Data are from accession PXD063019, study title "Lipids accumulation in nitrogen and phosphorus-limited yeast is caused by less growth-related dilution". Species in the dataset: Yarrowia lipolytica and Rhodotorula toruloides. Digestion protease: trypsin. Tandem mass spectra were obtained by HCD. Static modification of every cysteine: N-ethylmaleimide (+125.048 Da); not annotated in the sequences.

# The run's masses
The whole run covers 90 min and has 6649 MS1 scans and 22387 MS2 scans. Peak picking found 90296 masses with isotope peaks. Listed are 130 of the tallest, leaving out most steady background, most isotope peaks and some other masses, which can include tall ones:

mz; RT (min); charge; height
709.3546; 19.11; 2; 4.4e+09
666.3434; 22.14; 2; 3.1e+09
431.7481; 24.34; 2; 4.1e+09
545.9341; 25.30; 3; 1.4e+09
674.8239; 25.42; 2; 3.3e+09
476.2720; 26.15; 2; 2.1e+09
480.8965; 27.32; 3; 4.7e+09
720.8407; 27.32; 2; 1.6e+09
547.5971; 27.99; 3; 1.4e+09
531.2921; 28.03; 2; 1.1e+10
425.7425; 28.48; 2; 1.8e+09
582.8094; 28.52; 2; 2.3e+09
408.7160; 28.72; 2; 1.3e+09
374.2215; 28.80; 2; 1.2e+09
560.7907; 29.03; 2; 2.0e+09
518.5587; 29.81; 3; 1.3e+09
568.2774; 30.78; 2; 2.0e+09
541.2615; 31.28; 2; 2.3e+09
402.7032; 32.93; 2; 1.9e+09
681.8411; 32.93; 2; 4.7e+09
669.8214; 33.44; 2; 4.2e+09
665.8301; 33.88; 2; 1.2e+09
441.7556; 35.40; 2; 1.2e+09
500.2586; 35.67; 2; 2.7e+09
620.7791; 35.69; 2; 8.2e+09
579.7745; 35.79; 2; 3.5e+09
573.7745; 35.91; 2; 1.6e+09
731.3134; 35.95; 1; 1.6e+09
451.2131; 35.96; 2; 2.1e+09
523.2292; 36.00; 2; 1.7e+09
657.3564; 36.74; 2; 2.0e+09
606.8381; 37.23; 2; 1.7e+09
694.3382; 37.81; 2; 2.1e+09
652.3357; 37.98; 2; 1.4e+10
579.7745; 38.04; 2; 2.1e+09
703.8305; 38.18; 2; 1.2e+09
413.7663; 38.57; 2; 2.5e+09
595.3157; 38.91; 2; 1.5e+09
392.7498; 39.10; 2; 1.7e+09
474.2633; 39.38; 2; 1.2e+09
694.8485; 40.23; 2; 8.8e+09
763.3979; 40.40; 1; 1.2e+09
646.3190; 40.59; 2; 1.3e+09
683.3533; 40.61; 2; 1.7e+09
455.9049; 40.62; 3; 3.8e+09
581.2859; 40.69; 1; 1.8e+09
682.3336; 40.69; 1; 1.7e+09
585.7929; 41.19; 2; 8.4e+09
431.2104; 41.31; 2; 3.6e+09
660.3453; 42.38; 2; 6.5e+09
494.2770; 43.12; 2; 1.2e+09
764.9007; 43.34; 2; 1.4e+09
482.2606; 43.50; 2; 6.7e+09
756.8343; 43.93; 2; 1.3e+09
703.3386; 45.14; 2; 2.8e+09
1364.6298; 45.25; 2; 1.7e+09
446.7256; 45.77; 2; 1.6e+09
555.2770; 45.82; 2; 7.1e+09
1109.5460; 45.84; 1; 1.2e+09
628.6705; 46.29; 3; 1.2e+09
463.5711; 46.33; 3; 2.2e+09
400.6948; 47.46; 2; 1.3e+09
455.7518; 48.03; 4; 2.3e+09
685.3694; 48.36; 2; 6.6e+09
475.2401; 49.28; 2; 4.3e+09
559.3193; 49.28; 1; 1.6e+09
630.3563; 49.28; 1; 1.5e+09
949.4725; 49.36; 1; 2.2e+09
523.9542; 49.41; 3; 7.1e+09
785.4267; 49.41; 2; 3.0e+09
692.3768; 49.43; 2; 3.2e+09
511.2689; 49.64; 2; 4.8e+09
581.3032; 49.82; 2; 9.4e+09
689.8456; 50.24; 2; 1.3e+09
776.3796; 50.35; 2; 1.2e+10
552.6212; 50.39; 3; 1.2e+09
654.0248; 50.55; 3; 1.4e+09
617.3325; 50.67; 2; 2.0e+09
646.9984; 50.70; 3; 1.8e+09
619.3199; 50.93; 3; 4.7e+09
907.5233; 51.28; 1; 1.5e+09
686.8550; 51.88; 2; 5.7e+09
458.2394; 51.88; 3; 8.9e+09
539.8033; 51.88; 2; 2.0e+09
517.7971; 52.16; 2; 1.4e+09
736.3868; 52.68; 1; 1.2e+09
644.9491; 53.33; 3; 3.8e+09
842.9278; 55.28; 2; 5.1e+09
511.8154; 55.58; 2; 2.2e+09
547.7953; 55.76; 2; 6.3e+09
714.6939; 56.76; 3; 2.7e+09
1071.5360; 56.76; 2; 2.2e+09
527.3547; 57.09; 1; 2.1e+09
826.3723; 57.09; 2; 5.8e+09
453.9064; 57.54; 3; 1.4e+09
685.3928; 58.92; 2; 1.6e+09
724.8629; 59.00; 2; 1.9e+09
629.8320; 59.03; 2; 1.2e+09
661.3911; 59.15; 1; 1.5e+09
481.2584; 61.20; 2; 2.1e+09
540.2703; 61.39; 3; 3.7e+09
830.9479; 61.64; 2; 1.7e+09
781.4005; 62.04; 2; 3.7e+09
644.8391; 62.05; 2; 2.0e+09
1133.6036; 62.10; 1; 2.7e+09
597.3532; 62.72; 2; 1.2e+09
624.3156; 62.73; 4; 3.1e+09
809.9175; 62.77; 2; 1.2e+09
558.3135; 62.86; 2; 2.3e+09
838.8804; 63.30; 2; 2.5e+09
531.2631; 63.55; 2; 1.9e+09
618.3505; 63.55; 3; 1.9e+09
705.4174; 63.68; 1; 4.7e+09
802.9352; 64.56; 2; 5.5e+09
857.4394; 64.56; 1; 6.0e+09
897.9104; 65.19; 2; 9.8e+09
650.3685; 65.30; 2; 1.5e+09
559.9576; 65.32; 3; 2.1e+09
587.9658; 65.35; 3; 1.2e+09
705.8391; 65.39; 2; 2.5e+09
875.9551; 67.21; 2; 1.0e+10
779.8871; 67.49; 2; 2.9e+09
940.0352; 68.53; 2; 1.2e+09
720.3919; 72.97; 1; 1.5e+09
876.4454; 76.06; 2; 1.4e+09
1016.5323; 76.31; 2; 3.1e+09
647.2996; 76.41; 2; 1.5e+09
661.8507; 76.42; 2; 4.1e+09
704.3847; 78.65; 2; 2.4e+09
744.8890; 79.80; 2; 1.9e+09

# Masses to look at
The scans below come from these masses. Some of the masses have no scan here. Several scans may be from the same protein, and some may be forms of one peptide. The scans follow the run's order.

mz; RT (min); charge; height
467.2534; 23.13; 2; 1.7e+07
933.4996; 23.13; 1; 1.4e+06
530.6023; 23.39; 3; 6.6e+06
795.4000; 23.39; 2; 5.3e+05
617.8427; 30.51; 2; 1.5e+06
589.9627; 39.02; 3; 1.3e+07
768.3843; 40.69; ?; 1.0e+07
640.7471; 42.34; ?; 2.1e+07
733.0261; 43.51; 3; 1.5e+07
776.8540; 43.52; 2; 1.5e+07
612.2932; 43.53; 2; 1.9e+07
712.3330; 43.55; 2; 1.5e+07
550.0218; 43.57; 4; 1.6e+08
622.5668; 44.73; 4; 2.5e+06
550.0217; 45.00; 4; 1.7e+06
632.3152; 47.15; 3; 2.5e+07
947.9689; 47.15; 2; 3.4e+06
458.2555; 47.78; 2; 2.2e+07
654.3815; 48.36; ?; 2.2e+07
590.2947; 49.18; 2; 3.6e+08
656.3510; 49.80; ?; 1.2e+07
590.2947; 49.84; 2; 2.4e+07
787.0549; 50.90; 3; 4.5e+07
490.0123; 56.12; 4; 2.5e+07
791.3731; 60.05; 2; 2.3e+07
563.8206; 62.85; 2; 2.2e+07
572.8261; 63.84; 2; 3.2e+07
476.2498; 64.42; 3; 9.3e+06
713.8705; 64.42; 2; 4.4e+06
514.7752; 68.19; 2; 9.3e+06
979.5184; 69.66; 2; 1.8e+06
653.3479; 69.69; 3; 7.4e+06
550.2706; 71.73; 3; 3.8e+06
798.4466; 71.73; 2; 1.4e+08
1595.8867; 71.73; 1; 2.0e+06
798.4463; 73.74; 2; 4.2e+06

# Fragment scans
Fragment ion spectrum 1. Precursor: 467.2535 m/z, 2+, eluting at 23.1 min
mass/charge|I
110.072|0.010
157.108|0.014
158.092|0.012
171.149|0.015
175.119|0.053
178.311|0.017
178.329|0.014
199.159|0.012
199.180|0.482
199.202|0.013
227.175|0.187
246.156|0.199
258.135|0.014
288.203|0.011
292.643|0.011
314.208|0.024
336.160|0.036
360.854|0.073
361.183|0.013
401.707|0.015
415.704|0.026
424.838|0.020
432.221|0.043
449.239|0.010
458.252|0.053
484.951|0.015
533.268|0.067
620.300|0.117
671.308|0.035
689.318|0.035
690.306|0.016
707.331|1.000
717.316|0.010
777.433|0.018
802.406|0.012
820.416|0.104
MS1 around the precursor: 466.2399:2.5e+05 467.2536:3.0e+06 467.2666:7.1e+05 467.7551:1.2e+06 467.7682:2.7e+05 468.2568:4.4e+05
Peptide: LLSSTADAR (99%)
Fragment ions: {"707.33": "y7", "199.18": "a2", "246.16": "y2", "227.18": "b2", "620.30": "y6", "820.42": "y8", "533.27": "y5", "458.25": "prec-H2O++", "175.12": "y1", "432.22": "y4", "689.32": "y7-H2O", "314.21": "b3", "690.31": "y7-NH3", "401.71": "y8-H2O++", "258.14": "y5-H2O++", "157.11": "y1-H2O", "361.18": "y3", "802.41": "y8-H2O", "158.09": "y1-NH3"}

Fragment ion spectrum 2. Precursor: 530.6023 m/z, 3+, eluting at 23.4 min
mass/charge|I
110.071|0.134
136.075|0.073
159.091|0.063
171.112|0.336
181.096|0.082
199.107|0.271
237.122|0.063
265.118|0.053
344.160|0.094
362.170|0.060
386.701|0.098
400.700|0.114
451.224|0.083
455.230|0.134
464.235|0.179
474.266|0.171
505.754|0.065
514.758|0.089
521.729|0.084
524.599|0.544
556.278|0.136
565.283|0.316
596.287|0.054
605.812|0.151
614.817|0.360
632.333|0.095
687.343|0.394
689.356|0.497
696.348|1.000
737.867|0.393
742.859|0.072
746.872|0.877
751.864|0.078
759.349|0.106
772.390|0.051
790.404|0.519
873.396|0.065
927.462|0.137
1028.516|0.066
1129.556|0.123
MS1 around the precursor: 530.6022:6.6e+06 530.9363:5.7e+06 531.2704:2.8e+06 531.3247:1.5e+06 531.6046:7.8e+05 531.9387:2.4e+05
Peptide: PTYVTTHTGGTPTTR (99%)
Fragment ions: {"696.35": "y13++", "746.87": "y14++", "524.60": "prec-H2O+++", "790.40": "y8", "689.36": "y7", "687.34": "y13-H2O++", "737.87": "y14-H2O++", "614.82": "y12++", "171.11": "a2", "565.28": "y11++", "199.11": "b2", "464.24": "y9++", "474.27": "y4", "605.81": "y12-H2O++", "927.46": "y9", "556.28": "y11-H2O++", "110.07": "immonium H", "455.23": "y9-H2O++", "1129.56": "y11", "400.70": "b7++", "386.70": "y8-H2O++", "632.33": "y6", "344.16": "b3-H2O", "514.76": "y10++", "451.22": "b8++", "181.10": "b2-H2O", "136.08": "immonium Y", "1028.52": "y10", "505.75": "y10-H2O++", "237.12": "int TY-CO", "362.17": "b3", "265.12": "int TY", "772.39": "y8-H2O"}

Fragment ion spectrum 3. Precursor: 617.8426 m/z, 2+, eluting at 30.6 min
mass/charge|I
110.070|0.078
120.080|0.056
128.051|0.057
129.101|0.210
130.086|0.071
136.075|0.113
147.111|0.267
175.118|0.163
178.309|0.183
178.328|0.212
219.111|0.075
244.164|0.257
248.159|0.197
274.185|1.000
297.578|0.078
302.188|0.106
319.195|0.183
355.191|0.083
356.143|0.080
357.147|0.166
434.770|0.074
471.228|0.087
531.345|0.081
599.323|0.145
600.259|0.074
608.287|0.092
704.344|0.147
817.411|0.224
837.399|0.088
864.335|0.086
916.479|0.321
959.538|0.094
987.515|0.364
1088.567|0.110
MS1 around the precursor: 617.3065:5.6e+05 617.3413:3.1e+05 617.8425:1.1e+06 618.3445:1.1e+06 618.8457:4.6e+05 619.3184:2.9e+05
Peptide: RPYSAELVATK (99%)
Fragment ions: {"987.52": "b9", "916.48": "b8", "147.11": "y1", "817.41": "b7", "129.10": "y1-H2O", "248.16": "y2", "319.20": "y3", "136.08": "immonium Y", "1088.57": "b10", "531.35": "y5", "130.09": "y1-NH3"}

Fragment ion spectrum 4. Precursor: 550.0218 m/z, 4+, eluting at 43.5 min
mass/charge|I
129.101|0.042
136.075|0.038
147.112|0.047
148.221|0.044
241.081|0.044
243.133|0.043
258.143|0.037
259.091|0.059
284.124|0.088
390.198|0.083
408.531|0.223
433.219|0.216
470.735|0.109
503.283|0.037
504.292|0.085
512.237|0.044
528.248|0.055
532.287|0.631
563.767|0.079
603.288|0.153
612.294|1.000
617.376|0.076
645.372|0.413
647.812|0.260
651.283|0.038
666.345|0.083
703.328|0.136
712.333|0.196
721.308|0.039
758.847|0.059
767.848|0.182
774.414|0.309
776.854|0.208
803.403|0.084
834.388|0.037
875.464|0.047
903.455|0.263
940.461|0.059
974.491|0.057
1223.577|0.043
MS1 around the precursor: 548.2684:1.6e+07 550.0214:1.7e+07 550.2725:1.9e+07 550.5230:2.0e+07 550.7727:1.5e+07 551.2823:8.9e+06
Peptide: RFEVLEEAPADHHYINEK (99%)
Fragment ions: {"612.29": "y10++", "532.29": "b4", "645.37": "b5", "774.41": "b6", "903.46": "b7", "647.81": "y11++", "408.53": "y10+++", "433.22": "b3", "776.85": "y13++", "712.33": "y12++", "767.85": "y13-H2O++", "703.33": "y12-H2O++", "470.74": "y7++", "284.12": "int PAD", "504.29": "a4", "803.40": "y6", "390.20": "y3", "666.35": "y5", "563.77": "y9++", "617.38": "a5", "940.46": "y7", "259.09": "int EE", "974.49": "b8", "528.25": "y8++", "147.11": "y1", "875.46": "a7", "241.08": "int EE-H2O", "1223.58": "y10", "243.13": "int LE", "129.10": "y1-H2O", "721.31": "int PADHHY", "136.08": "immonium Y", "258.14": "y2-H2O", "503.28": "y4"}

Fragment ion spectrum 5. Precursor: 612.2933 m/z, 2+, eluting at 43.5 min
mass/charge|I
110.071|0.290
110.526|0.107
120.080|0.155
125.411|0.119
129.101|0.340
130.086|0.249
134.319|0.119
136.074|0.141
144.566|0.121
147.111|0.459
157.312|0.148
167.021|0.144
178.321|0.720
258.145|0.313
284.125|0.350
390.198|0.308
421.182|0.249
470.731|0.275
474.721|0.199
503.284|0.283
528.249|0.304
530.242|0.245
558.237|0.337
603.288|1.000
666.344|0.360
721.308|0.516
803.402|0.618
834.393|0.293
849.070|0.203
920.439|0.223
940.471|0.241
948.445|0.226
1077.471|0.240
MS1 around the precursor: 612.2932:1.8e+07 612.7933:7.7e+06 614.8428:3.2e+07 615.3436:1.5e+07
Compared with scan 4, this peptide measures about 973.49 Da lighter. Recurring here: scan 4's y1, y3, y4, y5, y6, y7, y7++ and y8++.
Peptide: PADHHYINEK (99%)
Fragment ions: {"603.29": "prec-H2O++", "803.40": "y6", "721.31": "b6", "147.11": "y1", "666.34": "y5", "284.13": "b3", "129.10": "y1-H2O", "558.24": "b5", "258.15": "y2-H2O", "390.20": "y3", "528.25": "y8++", "834.39": "b7", "110.07": "immonium H", "503.28": "y4", "470.73": "y7++", "130.09": "y1-NH3", "421.18": "b4", "530.24": "b9-H2O++", "940.47": "y7", "1077.47": "b9", "948.45": "b8", "920.44": "a8", "474.72": "b8++", "136.07": "immonium Y"}

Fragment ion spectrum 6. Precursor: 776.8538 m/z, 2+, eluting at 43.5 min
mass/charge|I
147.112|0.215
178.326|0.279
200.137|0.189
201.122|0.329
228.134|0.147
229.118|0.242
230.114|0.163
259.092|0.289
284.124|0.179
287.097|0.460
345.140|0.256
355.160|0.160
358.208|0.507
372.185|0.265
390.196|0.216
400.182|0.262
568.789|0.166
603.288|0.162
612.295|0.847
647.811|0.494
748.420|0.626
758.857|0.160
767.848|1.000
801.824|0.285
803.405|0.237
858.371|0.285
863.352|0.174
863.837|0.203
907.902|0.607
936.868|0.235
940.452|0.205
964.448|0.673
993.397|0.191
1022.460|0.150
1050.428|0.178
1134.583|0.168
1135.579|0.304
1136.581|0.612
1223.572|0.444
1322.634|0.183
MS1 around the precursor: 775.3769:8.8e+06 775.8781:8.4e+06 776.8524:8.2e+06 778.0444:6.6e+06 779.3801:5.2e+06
Compared with scan 5, the neutral mass is about 329.12 Da heavier. The two peak together, so the shorter may have broken off the longer in the ion source. Shared peaks include scan 5's y1, y3, y6 and y7. Moved by the same mass: scan 5's b6 to 1050.43 (b9 here).
Peptide: EEAPADHHYINEK (99%)
Fragment ions: {"767.85": "prec-H2O++", "612.30": "y10++", "647.81": "y11++", "1223.57": "y10", "259.09": "b2", "372.19": "y3-H2O", "803.41": "y6", "390.20": "y3", "147.11": "y1", "940.45": "y7", "284.12": "int PAD", "1050.43": "b9", "603.29": "y10-H2O++", "355.16": "int APAD"}

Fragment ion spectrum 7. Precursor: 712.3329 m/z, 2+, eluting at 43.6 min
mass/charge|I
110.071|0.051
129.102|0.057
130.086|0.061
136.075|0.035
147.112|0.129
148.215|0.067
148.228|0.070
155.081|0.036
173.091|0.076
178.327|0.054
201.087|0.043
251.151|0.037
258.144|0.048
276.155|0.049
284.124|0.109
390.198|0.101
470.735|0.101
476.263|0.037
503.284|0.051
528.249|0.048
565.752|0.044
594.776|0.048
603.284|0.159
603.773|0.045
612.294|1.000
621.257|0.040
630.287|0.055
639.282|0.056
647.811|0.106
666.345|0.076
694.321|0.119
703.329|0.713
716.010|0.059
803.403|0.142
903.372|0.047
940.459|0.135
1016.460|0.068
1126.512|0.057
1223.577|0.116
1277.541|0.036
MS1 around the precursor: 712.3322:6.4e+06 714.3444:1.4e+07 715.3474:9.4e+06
Relative to scan 6, the neutral mass is about 129.04 Da lighter. The two peak together, so the shorter may have broken off the longer in the ion source. Shared peaks include that scan's y1, y3, y6, y7, y10, y10++ and y11++.
Peptide: EAPADHHYINEK (99%)
Fragment ions: {"612.29": "y10++", "703.33": "prec-H2O++", "603.28": "y10-H2O++", "803.40": "y6", "940.46": "y7", "147.11": "y1", "1223.58": "y10", "284.12": "int PAD", "647.81": "y11++", "390.20": "y3", "470.74": "y7++", "173.09": "a2", "666.35": "y5", "1016.46": "b9-H2O", "130.09": "y1-NH3", "129.10": "y1-H2O", "639.28": "b11++", "503.28": "y4", "110.07": "immonium H", "276.16": "y2", "258.14": "y2-H2O", "528.25": "y8++", "903.37": "b8-H2O", "603.77": "y10-NH3++", "565.75": "b10-H2O++", "201.09": "b2", "621.26": "b6", "1277.54": "b11", "136.08": "immonium Y"}

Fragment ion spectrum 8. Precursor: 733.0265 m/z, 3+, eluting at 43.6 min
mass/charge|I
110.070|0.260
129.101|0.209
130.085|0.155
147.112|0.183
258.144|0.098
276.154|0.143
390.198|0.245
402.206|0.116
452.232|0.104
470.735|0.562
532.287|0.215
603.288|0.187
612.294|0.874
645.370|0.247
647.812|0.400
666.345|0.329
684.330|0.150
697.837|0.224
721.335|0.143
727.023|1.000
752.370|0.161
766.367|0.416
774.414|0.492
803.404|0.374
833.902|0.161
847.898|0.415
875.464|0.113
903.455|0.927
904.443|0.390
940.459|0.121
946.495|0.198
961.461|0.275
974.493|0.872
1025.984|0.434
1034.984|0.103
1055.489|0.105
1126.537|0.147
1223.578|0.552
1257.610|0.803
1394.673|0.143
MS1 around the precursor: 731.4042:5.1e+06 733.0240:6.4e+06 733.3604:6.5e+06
The same neutral mass as scan 4, at another charge and at about the same time. Recurring here: scan 4's y3, y5, y6, y7, y7++, y10, y10++ and y11++.
Peptide: RFEVLEEAPADHHYINEK (99%)
Fragment ions: {"727.02": "prec-H2O+++", "903.46": "b7", "612.29": "y10++", "974.49": "b8", "1257.61": "b11", "470.74": "y7++", "1223.58": "y10", "774.41": "b6", "1025.98": "b17++", "766.37": "b13++", "847.90": "b14++", "647.81": "y11++", "904.44": "b15++", "803.40": "y6", "666.35": "y5", "961.46": "b16++", "110.07": "immonium H", "645.37": "b5", "390.20": "y3", "697.84": "b12++", "532.29": "b4", "129.10": "y1-H2O", "946.50": "a8", "603.29": "y10-H2O++", "147.11": "y1", "130.09": "y1-NH3", "1126.54": "y9", "1394.67": "b12", "276.15": "y2", "940.46": "y7", "402.21": "y6++", "875.46": "a7", "1055.49": "y8", "452.23": "b7++", "258.14": "y2-H2O"}

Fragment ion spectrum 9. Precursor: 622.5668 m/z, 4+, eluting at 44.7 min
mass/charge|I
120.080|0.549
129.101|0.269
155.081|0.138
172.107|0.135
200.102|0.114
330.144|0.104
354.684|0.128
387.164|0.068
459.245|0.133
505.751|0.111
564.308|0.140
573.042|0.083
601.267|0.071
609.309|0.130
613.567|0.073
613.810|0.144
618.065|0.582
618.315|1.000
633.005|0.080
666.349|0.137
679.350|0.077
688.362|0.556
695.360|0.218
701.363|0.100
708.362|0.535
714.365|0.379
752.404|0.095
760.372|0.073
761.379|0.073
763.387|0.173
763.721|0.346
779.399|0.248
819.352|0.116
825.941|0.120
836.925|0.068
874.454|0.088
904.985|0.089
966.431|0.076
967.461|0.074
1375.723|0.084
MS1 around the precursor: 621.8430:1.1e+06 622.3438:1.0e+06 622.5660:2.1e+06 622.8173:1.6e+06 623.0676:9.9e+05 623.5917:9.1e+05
Peptide: QAFGSTSSAFKPPLTSTASGSSSRK (90%)
Fragment ions: {"618.32": "prec-NH3++++", "618.07": "prec-H2O++++", "688.36": "y14++", "120.08": "immonium F", "708.36": "y7", "714.37": "y22+++", "763.72": "y23+++ isotope", "129.10": "y1-H2O", "779.40": "y8", "695.36": "y21+++", "763.39": "y23+++", "564.31": "y5", "666.35": "y20+++", "172.11": "a2", "459.25": "y14+++", "354.68": "y7++", "825.94": "y16++", "819.35": "b9-H2O", "200.10": "b2", "330.14": "b3-NH3", "701.36": "b14-H2O++", "752.40": "y15++", "904.99": "y18++", "1375.72": "y14", "679.35": "y14-H2O++", "966.43": "b10-H2O", "761.38": "y8-H2O", "387.16": "b4-NH3"}

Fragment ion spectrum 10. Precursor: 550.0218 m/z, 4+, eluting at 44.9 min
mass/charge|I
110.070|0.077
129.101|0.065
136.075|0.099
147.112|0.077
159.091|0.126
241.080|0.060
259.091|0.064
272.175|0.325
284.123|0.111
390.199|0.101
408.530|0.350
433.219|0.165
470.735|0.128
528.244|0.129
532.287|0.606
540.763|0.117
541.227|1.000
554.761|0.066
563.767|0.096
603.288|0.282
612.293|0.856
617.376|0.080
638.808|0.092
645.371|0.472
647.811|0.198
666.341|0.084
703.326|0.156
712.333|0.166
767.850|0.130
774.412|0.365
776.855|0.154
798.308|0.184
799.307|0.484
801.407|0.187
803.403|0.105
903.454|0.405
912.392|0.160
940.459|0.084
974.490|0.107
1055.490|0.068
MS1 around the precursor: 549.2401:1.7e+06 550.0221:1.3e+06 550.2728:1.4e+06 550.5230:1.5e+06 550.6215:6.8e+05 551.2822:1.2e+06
Same precursor as scan 4. Shared peaks include that scan's y7++, y8++, y9++, y10++, y10+++, y11++, y12++ and y13++.
Peptide: RFEVLEEAPADHHYINEK (99%)
Fragment ions: {"612.29": "y10++", "532.29": "b4", "645.37": "b5", "903.45": "b7", "774.41": "b6", "408.53": "y10+++", "647.81": "y11++", "712.33": "y12++", "433.22": "b3", "703.33": "y12-H2O++", "776.86": "y13++", "767.85": "y13-H2O++", "528.24": "y8++", "470.74": "y7++", "284.12": "int PAD", "974.49": "b8", "803.40": "y6", "390.20": "y3", "136.08": "immonium Y", "563.77": "y9++", "638.81": "y11-H2O++", "940.46": "y7", "666.34": "y5", "617.38": "a5", "110.07": "immonium H", "147.11": "y1", "1055.49": "y8", "554.76": "y9-H2O++", "129.10": "y1-H2O", "259.09": "int EE", "241.08": "int EE-H2O"}

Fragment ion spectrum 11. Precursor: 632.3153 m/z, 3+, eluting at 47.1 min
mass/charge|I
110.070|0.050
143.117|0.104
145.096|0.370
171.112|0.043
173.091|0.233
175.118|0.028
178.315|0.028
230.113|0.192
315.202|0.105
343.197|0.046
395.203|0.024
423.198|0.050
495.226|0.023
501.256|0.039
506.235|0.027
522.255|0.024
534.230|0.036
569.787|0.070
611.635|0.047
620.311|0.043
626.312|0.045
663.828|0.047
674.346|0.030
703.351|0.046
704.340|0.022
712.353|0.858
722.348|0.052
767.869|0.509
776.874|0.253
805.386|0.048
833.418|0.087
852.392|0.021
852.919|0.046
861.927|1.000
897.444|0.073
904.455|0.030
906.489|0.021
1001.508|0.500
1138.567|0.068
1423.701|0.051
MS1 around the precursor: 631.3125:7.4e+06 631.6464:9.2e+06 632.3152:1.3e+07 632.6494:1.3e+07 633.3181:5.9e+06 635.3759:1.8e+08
Peptide: TAGIEPSTHPVMQEIER (99%)
Fragment ions: {"861.93": "y15++", "712.35": "y12++", "767.87": "y13-H2O++", "1001.51": "y8", "145.10": "a2", "776.87": "y13++", "173.09": "b2", "230.11": "b3", "315.20": "a4", "143.12": "int GI-CO", "833.42": "y14++", "897.44": "y16++", "569.79": "y9++", "1138.57": "y9", "1423.70": "y12", "423.20": "int PSTH", "110.07": "immonium H", "805.39": "y6", "663.83": "y11++", "852.92": "y15-H2O++", "703.35": "y12-H2O++", "343.20": "b4", "626.31": "prec-H2O+++", "620.31": "y10++", "171.11": "int GI", "501.26": "y8++", "674.35": "y5", "904.46": "y7", "175.12": "y1"}

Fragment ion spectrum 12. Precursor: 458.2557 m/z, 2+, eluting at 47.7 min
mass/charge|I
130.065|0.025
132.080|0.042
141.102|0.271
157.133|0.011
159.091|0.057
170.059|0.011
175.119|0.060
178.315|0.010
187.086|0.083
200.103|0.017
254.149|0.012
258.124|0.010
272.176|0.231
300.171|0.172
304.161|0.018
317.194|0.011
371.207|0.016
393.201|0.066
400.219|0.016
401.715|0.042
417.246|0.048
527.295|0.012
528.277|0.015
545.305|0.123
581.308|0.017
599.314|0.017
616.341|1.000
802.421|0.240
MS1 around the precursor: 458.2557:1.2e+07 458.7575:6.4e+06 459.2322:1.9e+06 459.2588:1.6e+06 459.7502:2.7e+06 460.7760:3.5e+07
Peptide: LWAQLER (99%)
Fragment ions: {"616.34": "y5", "802.42": "y6", "272.18": "a2", "300.17": "b2", "545.31": "y4", "393.20": "y6-NH3++", "175.12": "y1", "159.09": "immonium W", "417.25": "y3", "401.72": "y6++", "304.16": "y2", "200.10": "int AQ", "599.31": "y5-NH3", "400.22": "y3-NH3", "371.21": "b3", "528.28": "y4-NH3", "527.30": "y4-H2O", "258.12": "int WA"}

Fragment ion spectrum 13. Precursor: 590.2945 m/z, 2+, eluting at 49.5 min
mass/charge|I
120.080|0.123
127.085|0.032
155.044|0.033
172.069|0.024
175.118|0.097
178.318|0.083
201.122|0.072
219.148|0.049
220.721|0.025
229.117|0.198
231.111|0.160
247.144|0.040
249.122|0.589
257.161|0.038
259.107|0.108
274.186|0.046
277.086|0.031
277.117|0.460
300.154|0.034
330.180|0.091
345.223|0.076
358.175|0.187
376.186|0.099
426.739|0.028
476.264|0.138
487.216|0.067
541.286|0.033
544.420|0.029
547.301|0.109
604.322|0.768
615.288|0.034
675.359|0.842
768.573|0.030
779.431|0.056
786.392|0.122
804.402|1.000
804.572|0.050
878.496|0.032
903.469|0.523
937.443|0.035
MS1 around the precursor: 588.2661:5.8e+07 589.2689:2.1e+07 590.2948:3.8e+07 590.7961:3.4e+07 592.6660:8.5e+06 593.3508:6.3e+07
Peptide: EFVEAGAMAVR (99%)
Fragment ions: {"804.40": "y8", "675.36": "y7", "604.32": "y6", "249.12": "a2", "903.47": "y9", "277.12": "b2", "229.12": "int VE", "358.18": "b3-H2O", "476.26": "y4", "120.08": "immonium F", "786.39": "y8-H2O", "547.30": "y5", "259.11": "b2-H2O", "376.19": "b3", "175.12": "y1", "345.22": "y3", "201.12": "int VE-CO", "487.22": "b4-H2O", "219.15": "int FV-CO", "274.19": "y2", "247.14": "int FV", "257.16": "y2-NH3", "300.15": "int VEA"}

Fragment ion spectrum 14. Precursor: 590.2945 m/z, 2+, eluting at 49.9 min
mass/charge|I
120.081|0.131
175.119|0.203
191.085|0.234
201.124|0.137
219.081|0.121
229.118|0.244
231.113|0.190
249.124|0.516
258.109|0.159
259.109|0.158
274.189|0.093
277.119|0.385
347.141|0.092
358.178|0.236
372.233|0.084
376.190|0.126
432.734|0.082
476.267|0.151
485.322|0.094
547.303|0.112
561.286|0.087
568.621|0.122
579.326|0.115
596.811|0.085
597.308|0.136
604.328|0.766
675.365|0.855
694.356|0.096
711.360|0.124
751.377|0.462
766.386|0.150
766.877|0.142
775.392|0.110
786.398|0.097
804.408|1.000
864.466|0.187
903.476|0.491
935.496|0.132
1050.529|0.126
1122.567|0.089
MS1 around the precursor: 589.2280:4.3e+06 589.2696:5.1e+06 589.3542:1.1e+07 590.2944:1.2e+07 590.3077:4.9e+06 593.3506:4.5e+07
Same precursor as scan 13 and at about the same time. Shared peaks include that scan's y1, y2, y4, y5, y6, y7, y8 and y9.
Peptide: EFVEAGAMAVR (99%)
Fragment ions: {"804.41": "y8", "675.37": "y7", "604.33": "y6", "249.12": "a2", "903.48": "y9", "277.12": "b2", "229.12": "int VE", "358.18": "b3-H2O", "175.12": "y1", "258.11": "int EAG", "259.11": "b2-H2O", "476.27": "y4", "201.12": "int VE-CO", "120.08": "immonium F", "376.19": "b3", "547.30": "y5", "786.40": "y8-H2O", "274.19": "y2"}

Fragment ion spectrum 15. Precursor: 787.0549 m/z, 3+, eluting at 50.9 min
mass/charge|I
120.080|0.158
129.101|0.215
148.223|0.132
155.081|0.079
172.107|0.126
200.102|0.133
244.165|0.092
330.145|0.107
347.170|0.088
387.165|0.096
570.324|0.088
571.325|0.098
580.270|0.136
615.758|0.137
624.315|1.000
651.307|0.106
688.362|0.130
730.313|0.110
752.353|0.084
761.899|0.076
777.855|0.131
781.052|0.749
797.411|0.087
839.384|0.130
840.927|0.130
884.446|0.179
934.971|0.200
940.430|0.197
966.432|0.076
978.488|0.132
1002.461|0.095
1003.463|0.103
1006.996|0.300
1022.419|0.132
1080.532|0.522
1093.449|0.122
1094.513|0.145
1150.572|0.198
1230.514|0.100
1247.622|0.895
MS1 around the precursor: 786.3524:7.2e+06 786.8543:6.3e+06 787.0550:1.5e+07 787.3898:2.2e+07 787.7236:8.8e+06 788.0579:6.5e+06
Compared with scan 9, this peptide measures about 128.10 Da lighter. The peaks in common include that scan's b2. Shifted by that mass, divided by the ion's charge: that scan's y7 to 580.27 (y6 here), y8 to 651.31 (y7 here), y14 to 1247.62 (y13 here), y14++ to 624.32 (y13++ here), y15++ to 688.36 (y14++ here).
Peptide: QAFGSTSSAFKPPLTSTASGSSSR (99%)
Fragment ions: {"624.32": "y13++", "1247.62": "y13", "781.05": "prec-H2O+++", "1080.53": "y22++", "1007.00": "y21++", "934.97": "y19++", "1150.57": "y12", "940.43": "y10", "884.45": "y18++", "120.08": "immonium F", "580.27": "y6", "200.10": "b2", "978.49": "y20++", "688.36": "y14++", "839.38": "y9", "840.93": "y17++", "172.11": "a2", "330.15": "b3-NH3", "651.31": "y7", "387.17": "b4-NH3", "347.17": "b3", "797.41": "y16++", "752.35": "y8", "966.43": "b10-H2O", "761.90": "y15++"}

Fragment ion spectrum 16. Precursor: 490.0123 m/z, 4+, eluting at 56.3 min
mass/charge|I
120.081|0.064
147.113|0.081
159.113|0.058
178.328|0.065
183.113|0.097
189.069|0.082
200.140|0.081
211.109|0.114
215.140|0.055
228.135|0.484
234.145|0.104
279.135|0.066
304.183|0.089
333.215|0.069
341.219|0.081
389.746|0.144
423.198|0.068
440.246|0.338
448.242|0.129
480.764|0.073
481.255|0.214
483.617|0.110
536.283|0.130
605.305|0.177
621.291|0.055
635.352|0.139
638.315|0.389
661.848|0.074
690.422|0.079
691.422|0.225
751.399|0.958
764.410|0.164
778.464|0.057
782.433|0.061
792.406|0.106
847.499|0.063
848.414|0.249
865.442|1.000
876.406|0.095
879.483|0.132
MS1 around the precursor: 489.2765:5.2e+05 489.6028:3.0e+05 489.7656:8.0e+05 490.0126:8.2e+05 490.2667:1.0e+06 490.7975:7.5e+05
Peptide: unknown

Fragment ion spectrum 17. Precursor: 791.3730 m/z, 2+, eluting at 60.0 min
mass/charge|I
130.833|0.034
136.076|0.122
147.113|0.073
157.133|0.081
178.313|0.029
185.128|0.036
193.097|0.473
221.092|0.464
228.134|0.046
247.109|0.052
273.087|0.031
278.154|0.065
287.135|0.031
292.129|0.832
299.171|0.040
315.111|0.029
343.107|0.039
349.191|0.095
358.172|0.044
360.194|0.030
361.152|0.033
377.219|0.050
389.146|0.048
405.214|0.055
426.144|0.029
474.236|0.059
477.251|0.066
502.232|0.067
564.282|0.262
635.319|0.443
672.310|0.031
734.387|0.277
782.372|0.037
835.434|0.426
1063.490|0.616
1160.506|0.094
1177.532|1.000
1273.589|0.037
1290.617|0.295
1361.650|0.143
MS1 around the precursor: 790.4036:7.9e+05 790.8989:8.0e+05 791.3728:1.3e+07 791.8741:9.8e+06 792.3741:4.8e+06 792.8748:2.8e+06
Peptide: GYALNCTVASQAMK (99%)
Fragment ions: {"1177.53": "y10", "292.13": "b3", "1063.49": "y9", "193.10": "a2", "221.09": "b2", "635.32": "y6", "835.43": "y8", "1290.62": "y11", "734.39": "y7", "564.28": "y5", "1361.65": "y12", "136.08": "immonium Y", "349.19": "y3", "1160.51": "y10-NH3", "157.13": "int AL-CO", "147.11": "y1", "502.23": "b5-NH3", "477.25": "y4", "278.15": "y2", "405.21": "b4", "377.22": "a4", "228.13": "int LN", "358.17": "int ASQA", "299.17": "int ALN", "343.11": "int NC", "1273.59": "y11-NH3", "782.37": "prec-H2O++", "185.13": "int AL", "287.14": "int ASQ", "315.11": "int NC-CO"}

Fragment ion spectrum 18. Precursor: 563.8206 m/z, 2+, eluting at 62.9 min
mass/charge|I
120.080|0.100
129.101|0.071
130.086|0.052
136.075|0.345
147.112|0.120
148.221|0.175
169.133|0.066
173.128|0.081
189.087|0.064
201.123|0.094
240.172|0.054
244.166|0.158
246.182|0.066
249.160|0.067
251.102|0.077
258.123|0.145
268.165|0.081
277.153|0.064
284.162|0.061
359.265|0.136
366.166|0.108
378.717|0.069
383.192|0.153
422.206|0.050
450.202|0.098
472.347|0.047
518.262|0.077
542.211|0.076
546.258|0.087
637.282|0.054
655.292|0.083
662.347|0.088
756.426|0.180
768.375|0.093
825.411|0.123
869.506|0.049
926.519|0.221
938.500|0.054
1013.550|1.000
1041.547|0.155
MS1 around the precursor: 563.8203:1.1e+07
Peptide: ISD[-18.0106]DELILVK (35%) / ISDD[-18.0106]ELILVK (30%) / ISDDE[-18.0106]LILVK (20%)
Fragment ions, assuming the first: {"1013.55": "y9", "926.52": "y8", "359.27": "y3", "147.11": "y1", "201.12": "b2", "768.38": "b7", "655.29": "b6", "173.13": "a2", "542.21": "b5", "129.10": "y1-H2O", "246.18": "y2", "637.28": "b6-H2O", "130.09": "y1-NH3", "472.35": "y4"}

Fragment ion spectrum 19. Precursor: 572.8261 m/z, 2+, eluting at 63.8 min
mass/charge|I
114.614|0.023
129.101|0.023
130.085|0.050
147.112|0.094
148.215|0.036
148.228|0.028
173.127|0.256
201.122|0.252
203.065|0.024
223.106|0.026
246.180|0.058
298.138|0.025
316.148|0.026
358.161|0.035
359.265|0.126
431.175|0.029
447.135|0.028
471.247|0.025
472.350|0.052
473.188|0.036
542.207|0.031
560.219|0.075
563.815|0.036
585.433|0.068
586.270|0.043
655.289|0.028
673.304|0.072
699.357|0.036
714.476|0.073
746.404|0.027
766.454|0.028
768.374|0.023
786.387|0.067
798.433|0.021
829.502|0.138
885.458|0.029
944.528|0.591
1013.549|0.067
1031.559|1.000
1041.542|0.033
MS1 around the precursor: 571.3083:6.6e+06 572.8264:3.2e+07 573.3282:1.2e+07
Peptide: ISDDELILVK (99%)
Fragment ions: {"1031.56": "y9", "944.53": "y8", "173.13": "a2", "201.12": "b2", "829.50": "y7", "359.27": "y3", "147.11": "y1", "560.22": "b5", "714.48": "y6", "673.30": "b6", "585.43": "y5", "786.39": "b7", "1013.55": "y9-H2O", "246.18": "y2", "472.35": "y4", "130.09": "y1-NH3", "563.82": "prec-H2O++", "473.19": "int DDEL", "358.16": "int DEL", "542.21": "b5-H2O", "431.18": "b4", "655.29": "b6-H2O", "447.14": "int SDDE", "316.15": "b3", "471.25": "int DELI", "298.14": "b3-H2O", "203.07": "int SD", "129.10": "y1-H2O", "768.37": "b7-H2O"}

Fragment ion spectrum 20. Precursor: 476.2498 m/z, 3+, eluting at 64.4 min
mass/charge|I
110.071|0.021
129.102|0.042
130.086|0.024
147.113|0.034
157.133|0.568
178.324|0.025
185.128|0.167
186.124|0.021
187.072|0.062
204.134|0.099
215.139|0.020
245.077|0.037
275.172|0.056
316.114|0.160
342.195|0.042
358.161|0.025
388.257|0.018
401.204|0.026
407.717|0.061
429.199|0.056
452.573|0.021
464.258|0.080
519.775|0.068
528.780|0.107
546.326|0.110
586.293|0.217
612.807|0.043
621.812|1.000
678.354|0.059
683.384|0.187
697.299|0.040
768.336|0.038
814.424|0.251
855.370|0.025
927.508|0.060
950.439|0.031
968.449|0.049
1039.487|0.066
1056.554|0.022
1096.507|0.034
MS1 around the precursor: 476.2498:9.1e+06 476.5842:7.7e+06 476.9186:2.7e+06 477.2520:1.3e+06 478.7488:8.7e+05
Peptide: ALADEIMHASLAGK (99%)
Fragment ions: {"621.81": "y12++", "157.13": "a2", "814.42": "y8", "586.29": "y11++", "683.38": "y7", "185.13": "b2", "316.11": "int ADE", "546.33": "y6", "528.78": "y10++", "204.13": "y2", "464.26": "y9++", "519.78": "y10-H2O++", "1039.49": "b10", "187.07": "int AD", "407.72": "y8++", "927.51": "y9", "678.35": "y13++", "275.17": "y3", "429.20": "int LADE", "612.81": "y12-H2O++", "129.10": "y1-H2O", "342.20": "y7++", "245.08": "int DE", "147.11": "y1", "358.16": "int DEI", "130.09": "y1-NH3", "1056.55": "y10", "110.07": "immonium H", "452.57": "y13+++", "186.12": "y2-H2O", "388.26": "y4"}

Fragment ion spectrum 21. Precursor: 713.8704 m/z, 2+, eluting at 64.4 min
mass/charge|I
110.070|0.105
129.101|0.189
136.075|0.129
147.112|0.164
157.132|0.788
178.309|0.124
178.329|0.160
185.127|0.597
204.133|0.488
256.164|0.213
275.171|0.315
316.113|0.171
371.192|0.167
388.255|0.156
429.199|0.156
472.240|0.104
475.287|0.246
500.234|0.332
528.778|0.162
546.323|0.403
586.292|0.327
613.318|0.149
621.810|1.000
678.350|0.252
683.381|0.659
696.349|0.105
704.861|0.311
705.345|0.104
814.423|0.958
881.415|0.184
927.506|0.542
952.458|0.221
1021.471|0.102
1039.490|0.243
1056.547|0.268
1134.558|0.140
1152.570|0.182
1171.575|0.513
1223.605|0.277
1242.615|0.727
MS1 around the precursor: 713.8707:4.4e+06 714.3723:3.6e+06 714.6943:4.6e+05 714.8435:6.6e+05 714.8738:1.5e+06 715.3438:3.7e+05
The same neutral mass as scan 20, at another charge and at about the same time. The peaks in common include scan 20's y7, y8, y9, y10, y10++, y11++, y12++ and y13++.
Peptide: ALADEIMHASLAGK (99%)
Fragment ions: {"621.81": "y12++", "814.42": "y8", "157.13": "a2", "1242.62": "y12", "683.38": "y7", "185.13": "b2", "927.51": "y9", "1171.58": "y11", "204.13": "y2", "546.32": "y6", "500.23": "b5", "586.29": "y11++", "275.17": "y3", "704.86": "prec-H2O++", "1223.61": "b12", "1056.55": "y10", "678.35": "y13++", "475.29": "y5", "1039.49": "b10", "952.46": "b9", "256.16": "b3", "129.10": "y1-H2O", "881.42": "b8", "1152.57": "b11", "316.11": "int ADE", "371.19": "b4", "147.11": "y1", "528.78": "y10++", "388.26": "y4", "429.20": "int LADE", "613.32": "b6", "1134.56": "b11-H2O", "110.07": "immonium H", "472.24": "a5", "1021.47": "b10-H2O"}

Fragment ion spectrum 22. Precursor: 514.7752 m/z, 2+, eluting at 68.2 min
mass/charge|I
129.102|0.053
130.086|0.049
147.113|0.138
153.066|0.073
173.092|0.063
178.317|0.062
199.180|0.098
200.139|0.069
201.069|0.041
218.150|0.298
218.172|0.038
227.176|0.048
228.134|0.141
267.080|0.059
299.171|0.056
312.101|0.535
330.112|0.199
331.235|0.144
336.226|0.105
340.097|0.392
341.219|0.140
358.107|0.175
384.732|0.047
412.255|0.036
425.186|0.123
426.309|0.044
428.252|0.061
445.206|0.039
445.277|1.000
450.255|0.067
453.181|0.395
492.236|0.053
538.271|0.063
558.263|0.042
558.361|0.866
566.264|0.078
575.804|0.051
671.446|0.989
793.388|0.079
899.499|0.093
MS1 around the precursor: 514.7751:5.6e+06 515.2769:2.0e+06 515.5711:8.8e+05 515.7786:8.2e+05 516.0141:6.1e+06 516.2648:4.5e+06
Peptide: ECLINIAK (99%)
Fragment ions: {"445.28": "y4", "671.45": "y6", "558.36": "y5", "453.18": "b3-H2O", "340.10": "b2-H2O", "218.15": "y2", "330.11": "a2", "358.11": "b2", "331.24": "y3", "228.13": "int IN", "341.22": "int LIN", "147.11": "y1", "336.23": "y6++", "199.18": "int LI-CO", "899.50": "y7", "793.39": "b6-H2O", "566.26": "b4-H2O", "200.14": "y2-H2O", "450.26": "y7++", "428.25": "y4-NH3", "299.17": "int NIA", "129.10": "y1-H2O", "130.09": "y1-NH3", "227.18": "int LI", "412.26": "int INIA"}

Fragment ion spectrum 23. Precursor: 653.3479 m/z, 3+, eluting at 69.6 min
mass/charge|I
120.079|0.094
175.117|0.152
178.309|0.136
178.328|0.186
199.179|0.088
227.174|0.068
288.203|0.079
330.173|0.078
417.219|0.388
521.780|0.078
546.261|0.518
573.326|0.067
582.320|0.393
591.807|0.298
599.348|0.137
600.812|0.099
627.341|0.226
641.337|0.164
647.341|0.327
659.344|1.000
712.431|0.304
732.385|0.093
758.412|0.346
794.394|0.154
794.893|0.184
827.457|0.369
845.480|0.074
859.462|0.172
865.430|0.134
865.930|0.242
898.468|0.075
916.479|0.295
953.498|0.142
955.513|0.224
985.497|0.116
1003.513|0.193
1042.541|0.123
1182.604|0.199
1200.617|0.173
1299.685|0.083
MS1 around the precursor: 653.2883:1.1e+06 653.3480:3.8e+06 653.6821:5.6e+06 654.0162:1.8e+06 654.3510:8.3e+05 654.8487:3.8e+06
Peptide: TLRDILDQSGTVLEGGQR (99%)
Fragment ions: {"659.34": "y6", "546.26": "y5", "582.32": "b5-NH3", "417.22": "y4", "827.46": "b7", "758.41": "y7", "647.34": "prec-H2O+++", "712.43": "b6", "591.81": "b11-H2O++", "916.48": "y9", "955.51": "b8", "1182.60": "b11-H2O", "1003.51": "y10", "794.89": "y15++ isotope", "1200.62": "b11", "859.46": "y8", "641.34": "y6-H2O", "794.39": "y15++", "175.12": "y1", "599.35": "b5", "1042.54": "b9", "985.50": "y10-H2O", "600.81": "b11++", "199.18": "int IL-CO", "1299.69": "b12", "521.78": "b9++", "330.17": "y6++", "898.47": "y9-H2O", "227.17": "int IL"}

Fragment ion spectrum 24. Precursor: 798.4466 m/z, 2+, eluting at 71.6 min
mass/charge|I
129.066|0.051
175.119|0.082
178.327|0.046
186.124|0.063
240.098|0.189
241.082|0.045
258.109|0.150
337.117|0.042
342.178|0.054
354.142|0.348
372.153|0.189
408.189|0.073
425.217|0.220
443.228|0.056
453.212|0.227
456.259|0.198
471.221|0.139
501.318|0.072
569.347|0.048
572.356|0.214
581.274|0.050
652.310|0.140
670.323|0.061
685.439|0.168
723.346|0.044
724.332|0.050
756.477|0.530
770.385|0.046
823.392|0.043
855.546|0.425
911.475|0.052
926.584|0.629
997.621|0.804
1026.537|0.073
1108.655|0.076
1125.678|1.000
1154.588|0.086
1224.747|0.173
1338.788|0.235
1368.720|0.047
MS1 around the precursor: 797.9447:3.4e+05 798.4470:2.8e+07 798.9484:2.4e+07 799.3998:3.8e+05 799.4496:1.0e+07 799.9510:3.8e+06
Peptide: EQNVQAAVAIANIVR (99%)
Fragment ions: {"1125.68": "y11", "997.62": "y10", "926.58": "y9", "756.48": "y7", "855.55": "y8", "354.14": "b3-H2O", "1338.79": "y13", "453.21": "b4-H2O", "572.36": "y5", "372.15": "b3", "240.10": "b2-H2O", "1224.75": "y12", "685.44": "y6", "258.11": "b2", "652.31": "b6-H2O", "471.22": "b4", "175.12": "y1", "1108.66": "y11-NH3", "501.32": "y4", "670.32": "b6", "443.23": "a4", "342.18": "int QNV", "581.27": "b5-H2O", "724.33": "b7-NH3", "241.08": "b2-NH3", "723.35": "b7-H2O", "823.39": "b8-NH3"}

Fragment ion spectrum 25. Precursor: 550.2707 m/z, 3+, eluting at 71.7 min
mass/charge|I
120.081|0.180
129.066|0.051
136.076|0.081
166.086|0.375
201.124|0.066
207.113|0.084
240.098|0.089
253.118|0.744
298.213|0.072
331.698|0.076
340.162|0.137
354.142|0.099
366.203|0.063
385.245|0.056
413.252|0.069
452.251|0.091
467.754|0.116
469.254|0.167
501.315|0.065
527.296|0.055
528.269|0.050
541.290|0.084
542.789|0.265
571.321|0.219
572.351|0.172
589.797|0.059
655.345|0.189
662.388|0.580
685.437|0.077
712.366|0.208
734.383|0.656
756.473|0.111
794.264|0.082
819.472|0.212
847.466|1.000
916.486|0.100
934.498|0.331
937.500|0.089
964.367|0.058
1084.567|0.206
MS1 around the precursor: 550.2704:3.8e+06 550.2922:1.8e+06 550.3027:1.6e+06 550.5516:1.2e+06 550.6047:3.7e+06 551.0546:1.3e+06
Peptide: EQNVQAAVAIANIVR and an iron(III) ion in place of three protons (+52.911 Da), position not fixed by the fragments (40%) / none of these (60%)
Fragment ions: {"572.35": "y5", "756.47": "y7", "794.26": "b7", "685.44": "y6", "501.32": "y4", "964.37": "b9"}

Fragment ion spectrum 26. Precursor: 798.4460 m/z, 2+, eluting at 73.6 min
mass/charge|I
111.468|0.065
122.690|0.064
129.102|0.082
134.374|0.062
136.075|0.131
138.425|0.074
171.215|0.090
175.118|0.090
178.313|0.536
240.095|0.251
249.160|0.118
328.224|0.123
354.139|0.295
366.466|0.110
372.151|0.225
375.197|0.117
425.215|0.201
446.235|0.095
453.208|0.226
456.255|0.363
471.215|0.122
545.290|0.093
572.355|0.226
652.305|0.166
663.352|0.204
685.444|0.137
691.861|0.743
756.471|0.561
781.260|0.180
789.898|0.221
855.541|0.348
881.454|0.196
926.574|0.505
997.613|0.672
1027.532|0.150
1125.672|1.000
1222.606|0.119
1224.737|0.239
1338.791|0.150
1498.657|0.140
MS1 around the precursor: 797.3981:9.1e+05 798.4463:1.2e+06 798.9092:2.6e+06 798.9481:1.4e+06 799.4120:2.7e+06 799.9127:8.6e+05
Same precursor as scan 24, but 2 min later. Shared peaks include that scan's y6, y7, y8, y9, y10, y11, y12 and y13.
Peptide: EQNVQAAVAIANIVR (99%)
Fragment ions: {"1125.67": "y11", "997.61": "y10", "756.47": "y7", "926.57": "y9", "855.54": "y8", "354.14": "b3-H2O", "240.10": "b2-H2O", "1224.74": "y12", "572.36": "y5", "453.21": "b4-H2O", "372.15": "b3", "652.31": "b6-H2O", "1338.79": "y13", "685.44": "y6", "471.22": "b4", "175.12": "y1"}

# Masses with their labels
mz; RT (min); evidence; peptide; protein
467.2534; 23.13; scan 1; LLSSTADAR; methylisocitrate lyase (A0A0K3CIB4)
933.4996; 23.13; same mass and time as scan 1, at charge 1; LLSSTADAR; methylisocitrate lyase (A0A0K3CIB4)
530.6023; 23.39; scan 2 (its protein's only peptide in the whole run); PTYVTTHTGGTPTTR; BY PROTMAP: gi|472581682|gb|EMS19405.1| caffeoyl-CoA O-methyltransferase [Rhodosporidium toruloides NP11] gi|647398355|emb|CDR42194.1| RHTO0S06e10814g1_1 [Rhodosporidium toruloides] (A0A0K3CGM6) (rests on one peptide)
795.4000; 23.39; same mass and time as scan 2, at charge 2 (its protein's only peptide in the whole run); PTYVTTHTGGTPTTR; BY PROTMAP: gi|472581682|gb|EMS19405.1| caffeoyl-CoA O-methyltransferase [Rhodosporidium toruloides NP11] gi|647398355|emb|CDR42194.1| RHTO0S06e10814g1_1 [Rhodosporidium toruloides] (A0A0K3CGM6) (rests on one peptide)
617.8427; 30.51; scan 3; RPYSAELVATK; methylisocitrate lyase (A0A0K3CIB4)
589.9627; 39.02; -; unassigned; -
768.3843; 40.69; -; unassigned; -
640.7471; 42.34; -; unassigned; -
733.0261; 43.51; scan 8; RFEVLEEAPADHHYINEK; methylisocitrate lyase (A0A0K3CIB4)
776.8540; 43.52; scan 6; EEAPADHHYINEK; methylisocitrate lyase (A0A0K3CIB4)
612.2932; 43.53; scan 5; PADHHYINEK; methylisocitrate lyase (A0A0K3CIB4)
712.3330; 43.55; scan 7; EAPADHHYINEK; methylisocitrate lyase (A0A0K3CIB4)
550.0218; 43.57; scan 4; RFEVLEEAPADHHYINEK; methylisocitrate lyase (A0A0K3CIB4)
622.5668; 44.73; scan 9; QAFGSTSSAFKPPLTSTASGSSSRK; ubiquitinyl hydrolase 1 (A0A0K3CD61)
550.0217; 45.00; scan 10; RFEVLEEAPADHHYINEK; methylisocitrate lyase (A0A0K3CIB4)
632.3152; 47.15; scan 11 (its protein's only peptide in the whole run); TAGIEPSTHPVMQEIER; Exosome complex protein (A0A2T0ABG2) (rests on one peptide)
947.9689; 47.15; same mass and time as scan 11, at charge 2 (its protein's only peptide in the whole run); TAGIEPSTHPVMQEIER; Exosome complex protein (A0A2T0ABG2) (rests on one peptide)
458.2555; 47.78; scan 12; LWAQLER; methylisocitrate lyase (A0A0K3CIB4)
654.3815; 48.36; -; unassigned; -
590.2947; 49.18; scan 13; EFVEAGAMAVR; T-complex protein 1 subunit alpha (A0A0K3CDU1)
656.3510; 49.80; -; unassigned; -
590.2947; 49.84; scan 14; EFVEAGAMAVR; T-complex protein 1 subunit alpha (A0A0K3CDU1)
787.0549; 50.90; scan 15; QAFGSTSSAFKPPLTSTASGSSSR; ubiquitinyl hydrolase 1 (A0A0K3CD61)
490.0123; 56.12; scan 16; unassigned; -
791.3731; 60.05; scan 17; GYALNCTVASQAMK; T-complex protein 1 subunit alpha (A0A0K3CDU1)
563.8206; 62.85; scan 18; ISD[-18.0106]DELILVK (site uncertain); T-complex protein 1 subunit alpha (A0A0K3CDU1)
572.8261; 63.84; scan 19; ISDDELILVK; T-complex protein 1 subunit alpha (A0A0K3CDU1)
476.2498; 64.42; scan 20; ALADEIMHASLAGK; methylisocitrate lyase (A0A0K3CIB4)
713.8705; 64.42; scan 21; ALADEIMHASLAGK; methylisocitrate lyase (A0A0K3CIB4)
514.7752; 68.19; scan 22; ECLINIAK; T-complex protein 1 subunit alpha (A0A0K3CDU1)
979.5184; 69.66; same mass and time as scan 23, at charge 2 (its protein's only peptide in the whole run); TLRDILDQSGTVLEGGQR; Proteophosphoglycan 5 (A0A0K3CDY4) (rests on one peptide)
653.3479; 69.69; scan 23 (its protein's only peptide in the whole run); TLRDILDQSGTVLEGGQR; Proteophosphoglycan 5 (A0A0K3CDY4) (rests on one peptide)
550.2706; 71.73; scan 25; EQNVQAAVAIANIVR plus an iron(III) ion in place of three protons (+52.911 Da), site not determined (only a guess); T-complex protein 1 subunit alpha (A0A0K3CDU1), if the peptide is right
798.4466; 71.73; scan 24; EQNVQAAVAIANIVR; T-complex protein 1 subunit alpha (A0A0K3CDU1)
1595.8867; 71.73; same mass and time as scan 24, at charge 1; EQNVQAAVAIANIVR; T-complex protein 1 subunit alpha (A0A0K3CDU1)
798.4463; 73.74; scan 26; EQNVQAAVAIANIVR; T-complex protein 1 subunit alpha (A0A0K3CDU1)

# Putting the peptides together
- Scans 1, 3, 4, 5, 6, 7, 8, 10, 12, 20 and 21: 8 peptides of methylisocitrate lyase (FGENESH: predicted gene_5.362, A0A0K3CIB4). These scans cover residues 642-659, 971-981, 1000-1006, 1190-1198 and 1215-1228 of its 1481 residues.
- Scans 9 and 15: 2 peptides of ubiquitinyl hydrolase 1 (FGENESH: predicted gene_6.462, A0A0K3CD61). These scans cover residues 227-251 of its 412 residues.
- Scans 13, 14, 17, 18, 19, 22, 24 and 26: 5 peptides of T-complex protein 1 subunit alpha (FGENESH: predicted gene_7.140, A0A0K3CDU1). These scans cover residues 31-45, 158-165, 225-238, 311-321 and 368-377 of its 560 residues. Scan 25 may belong here too.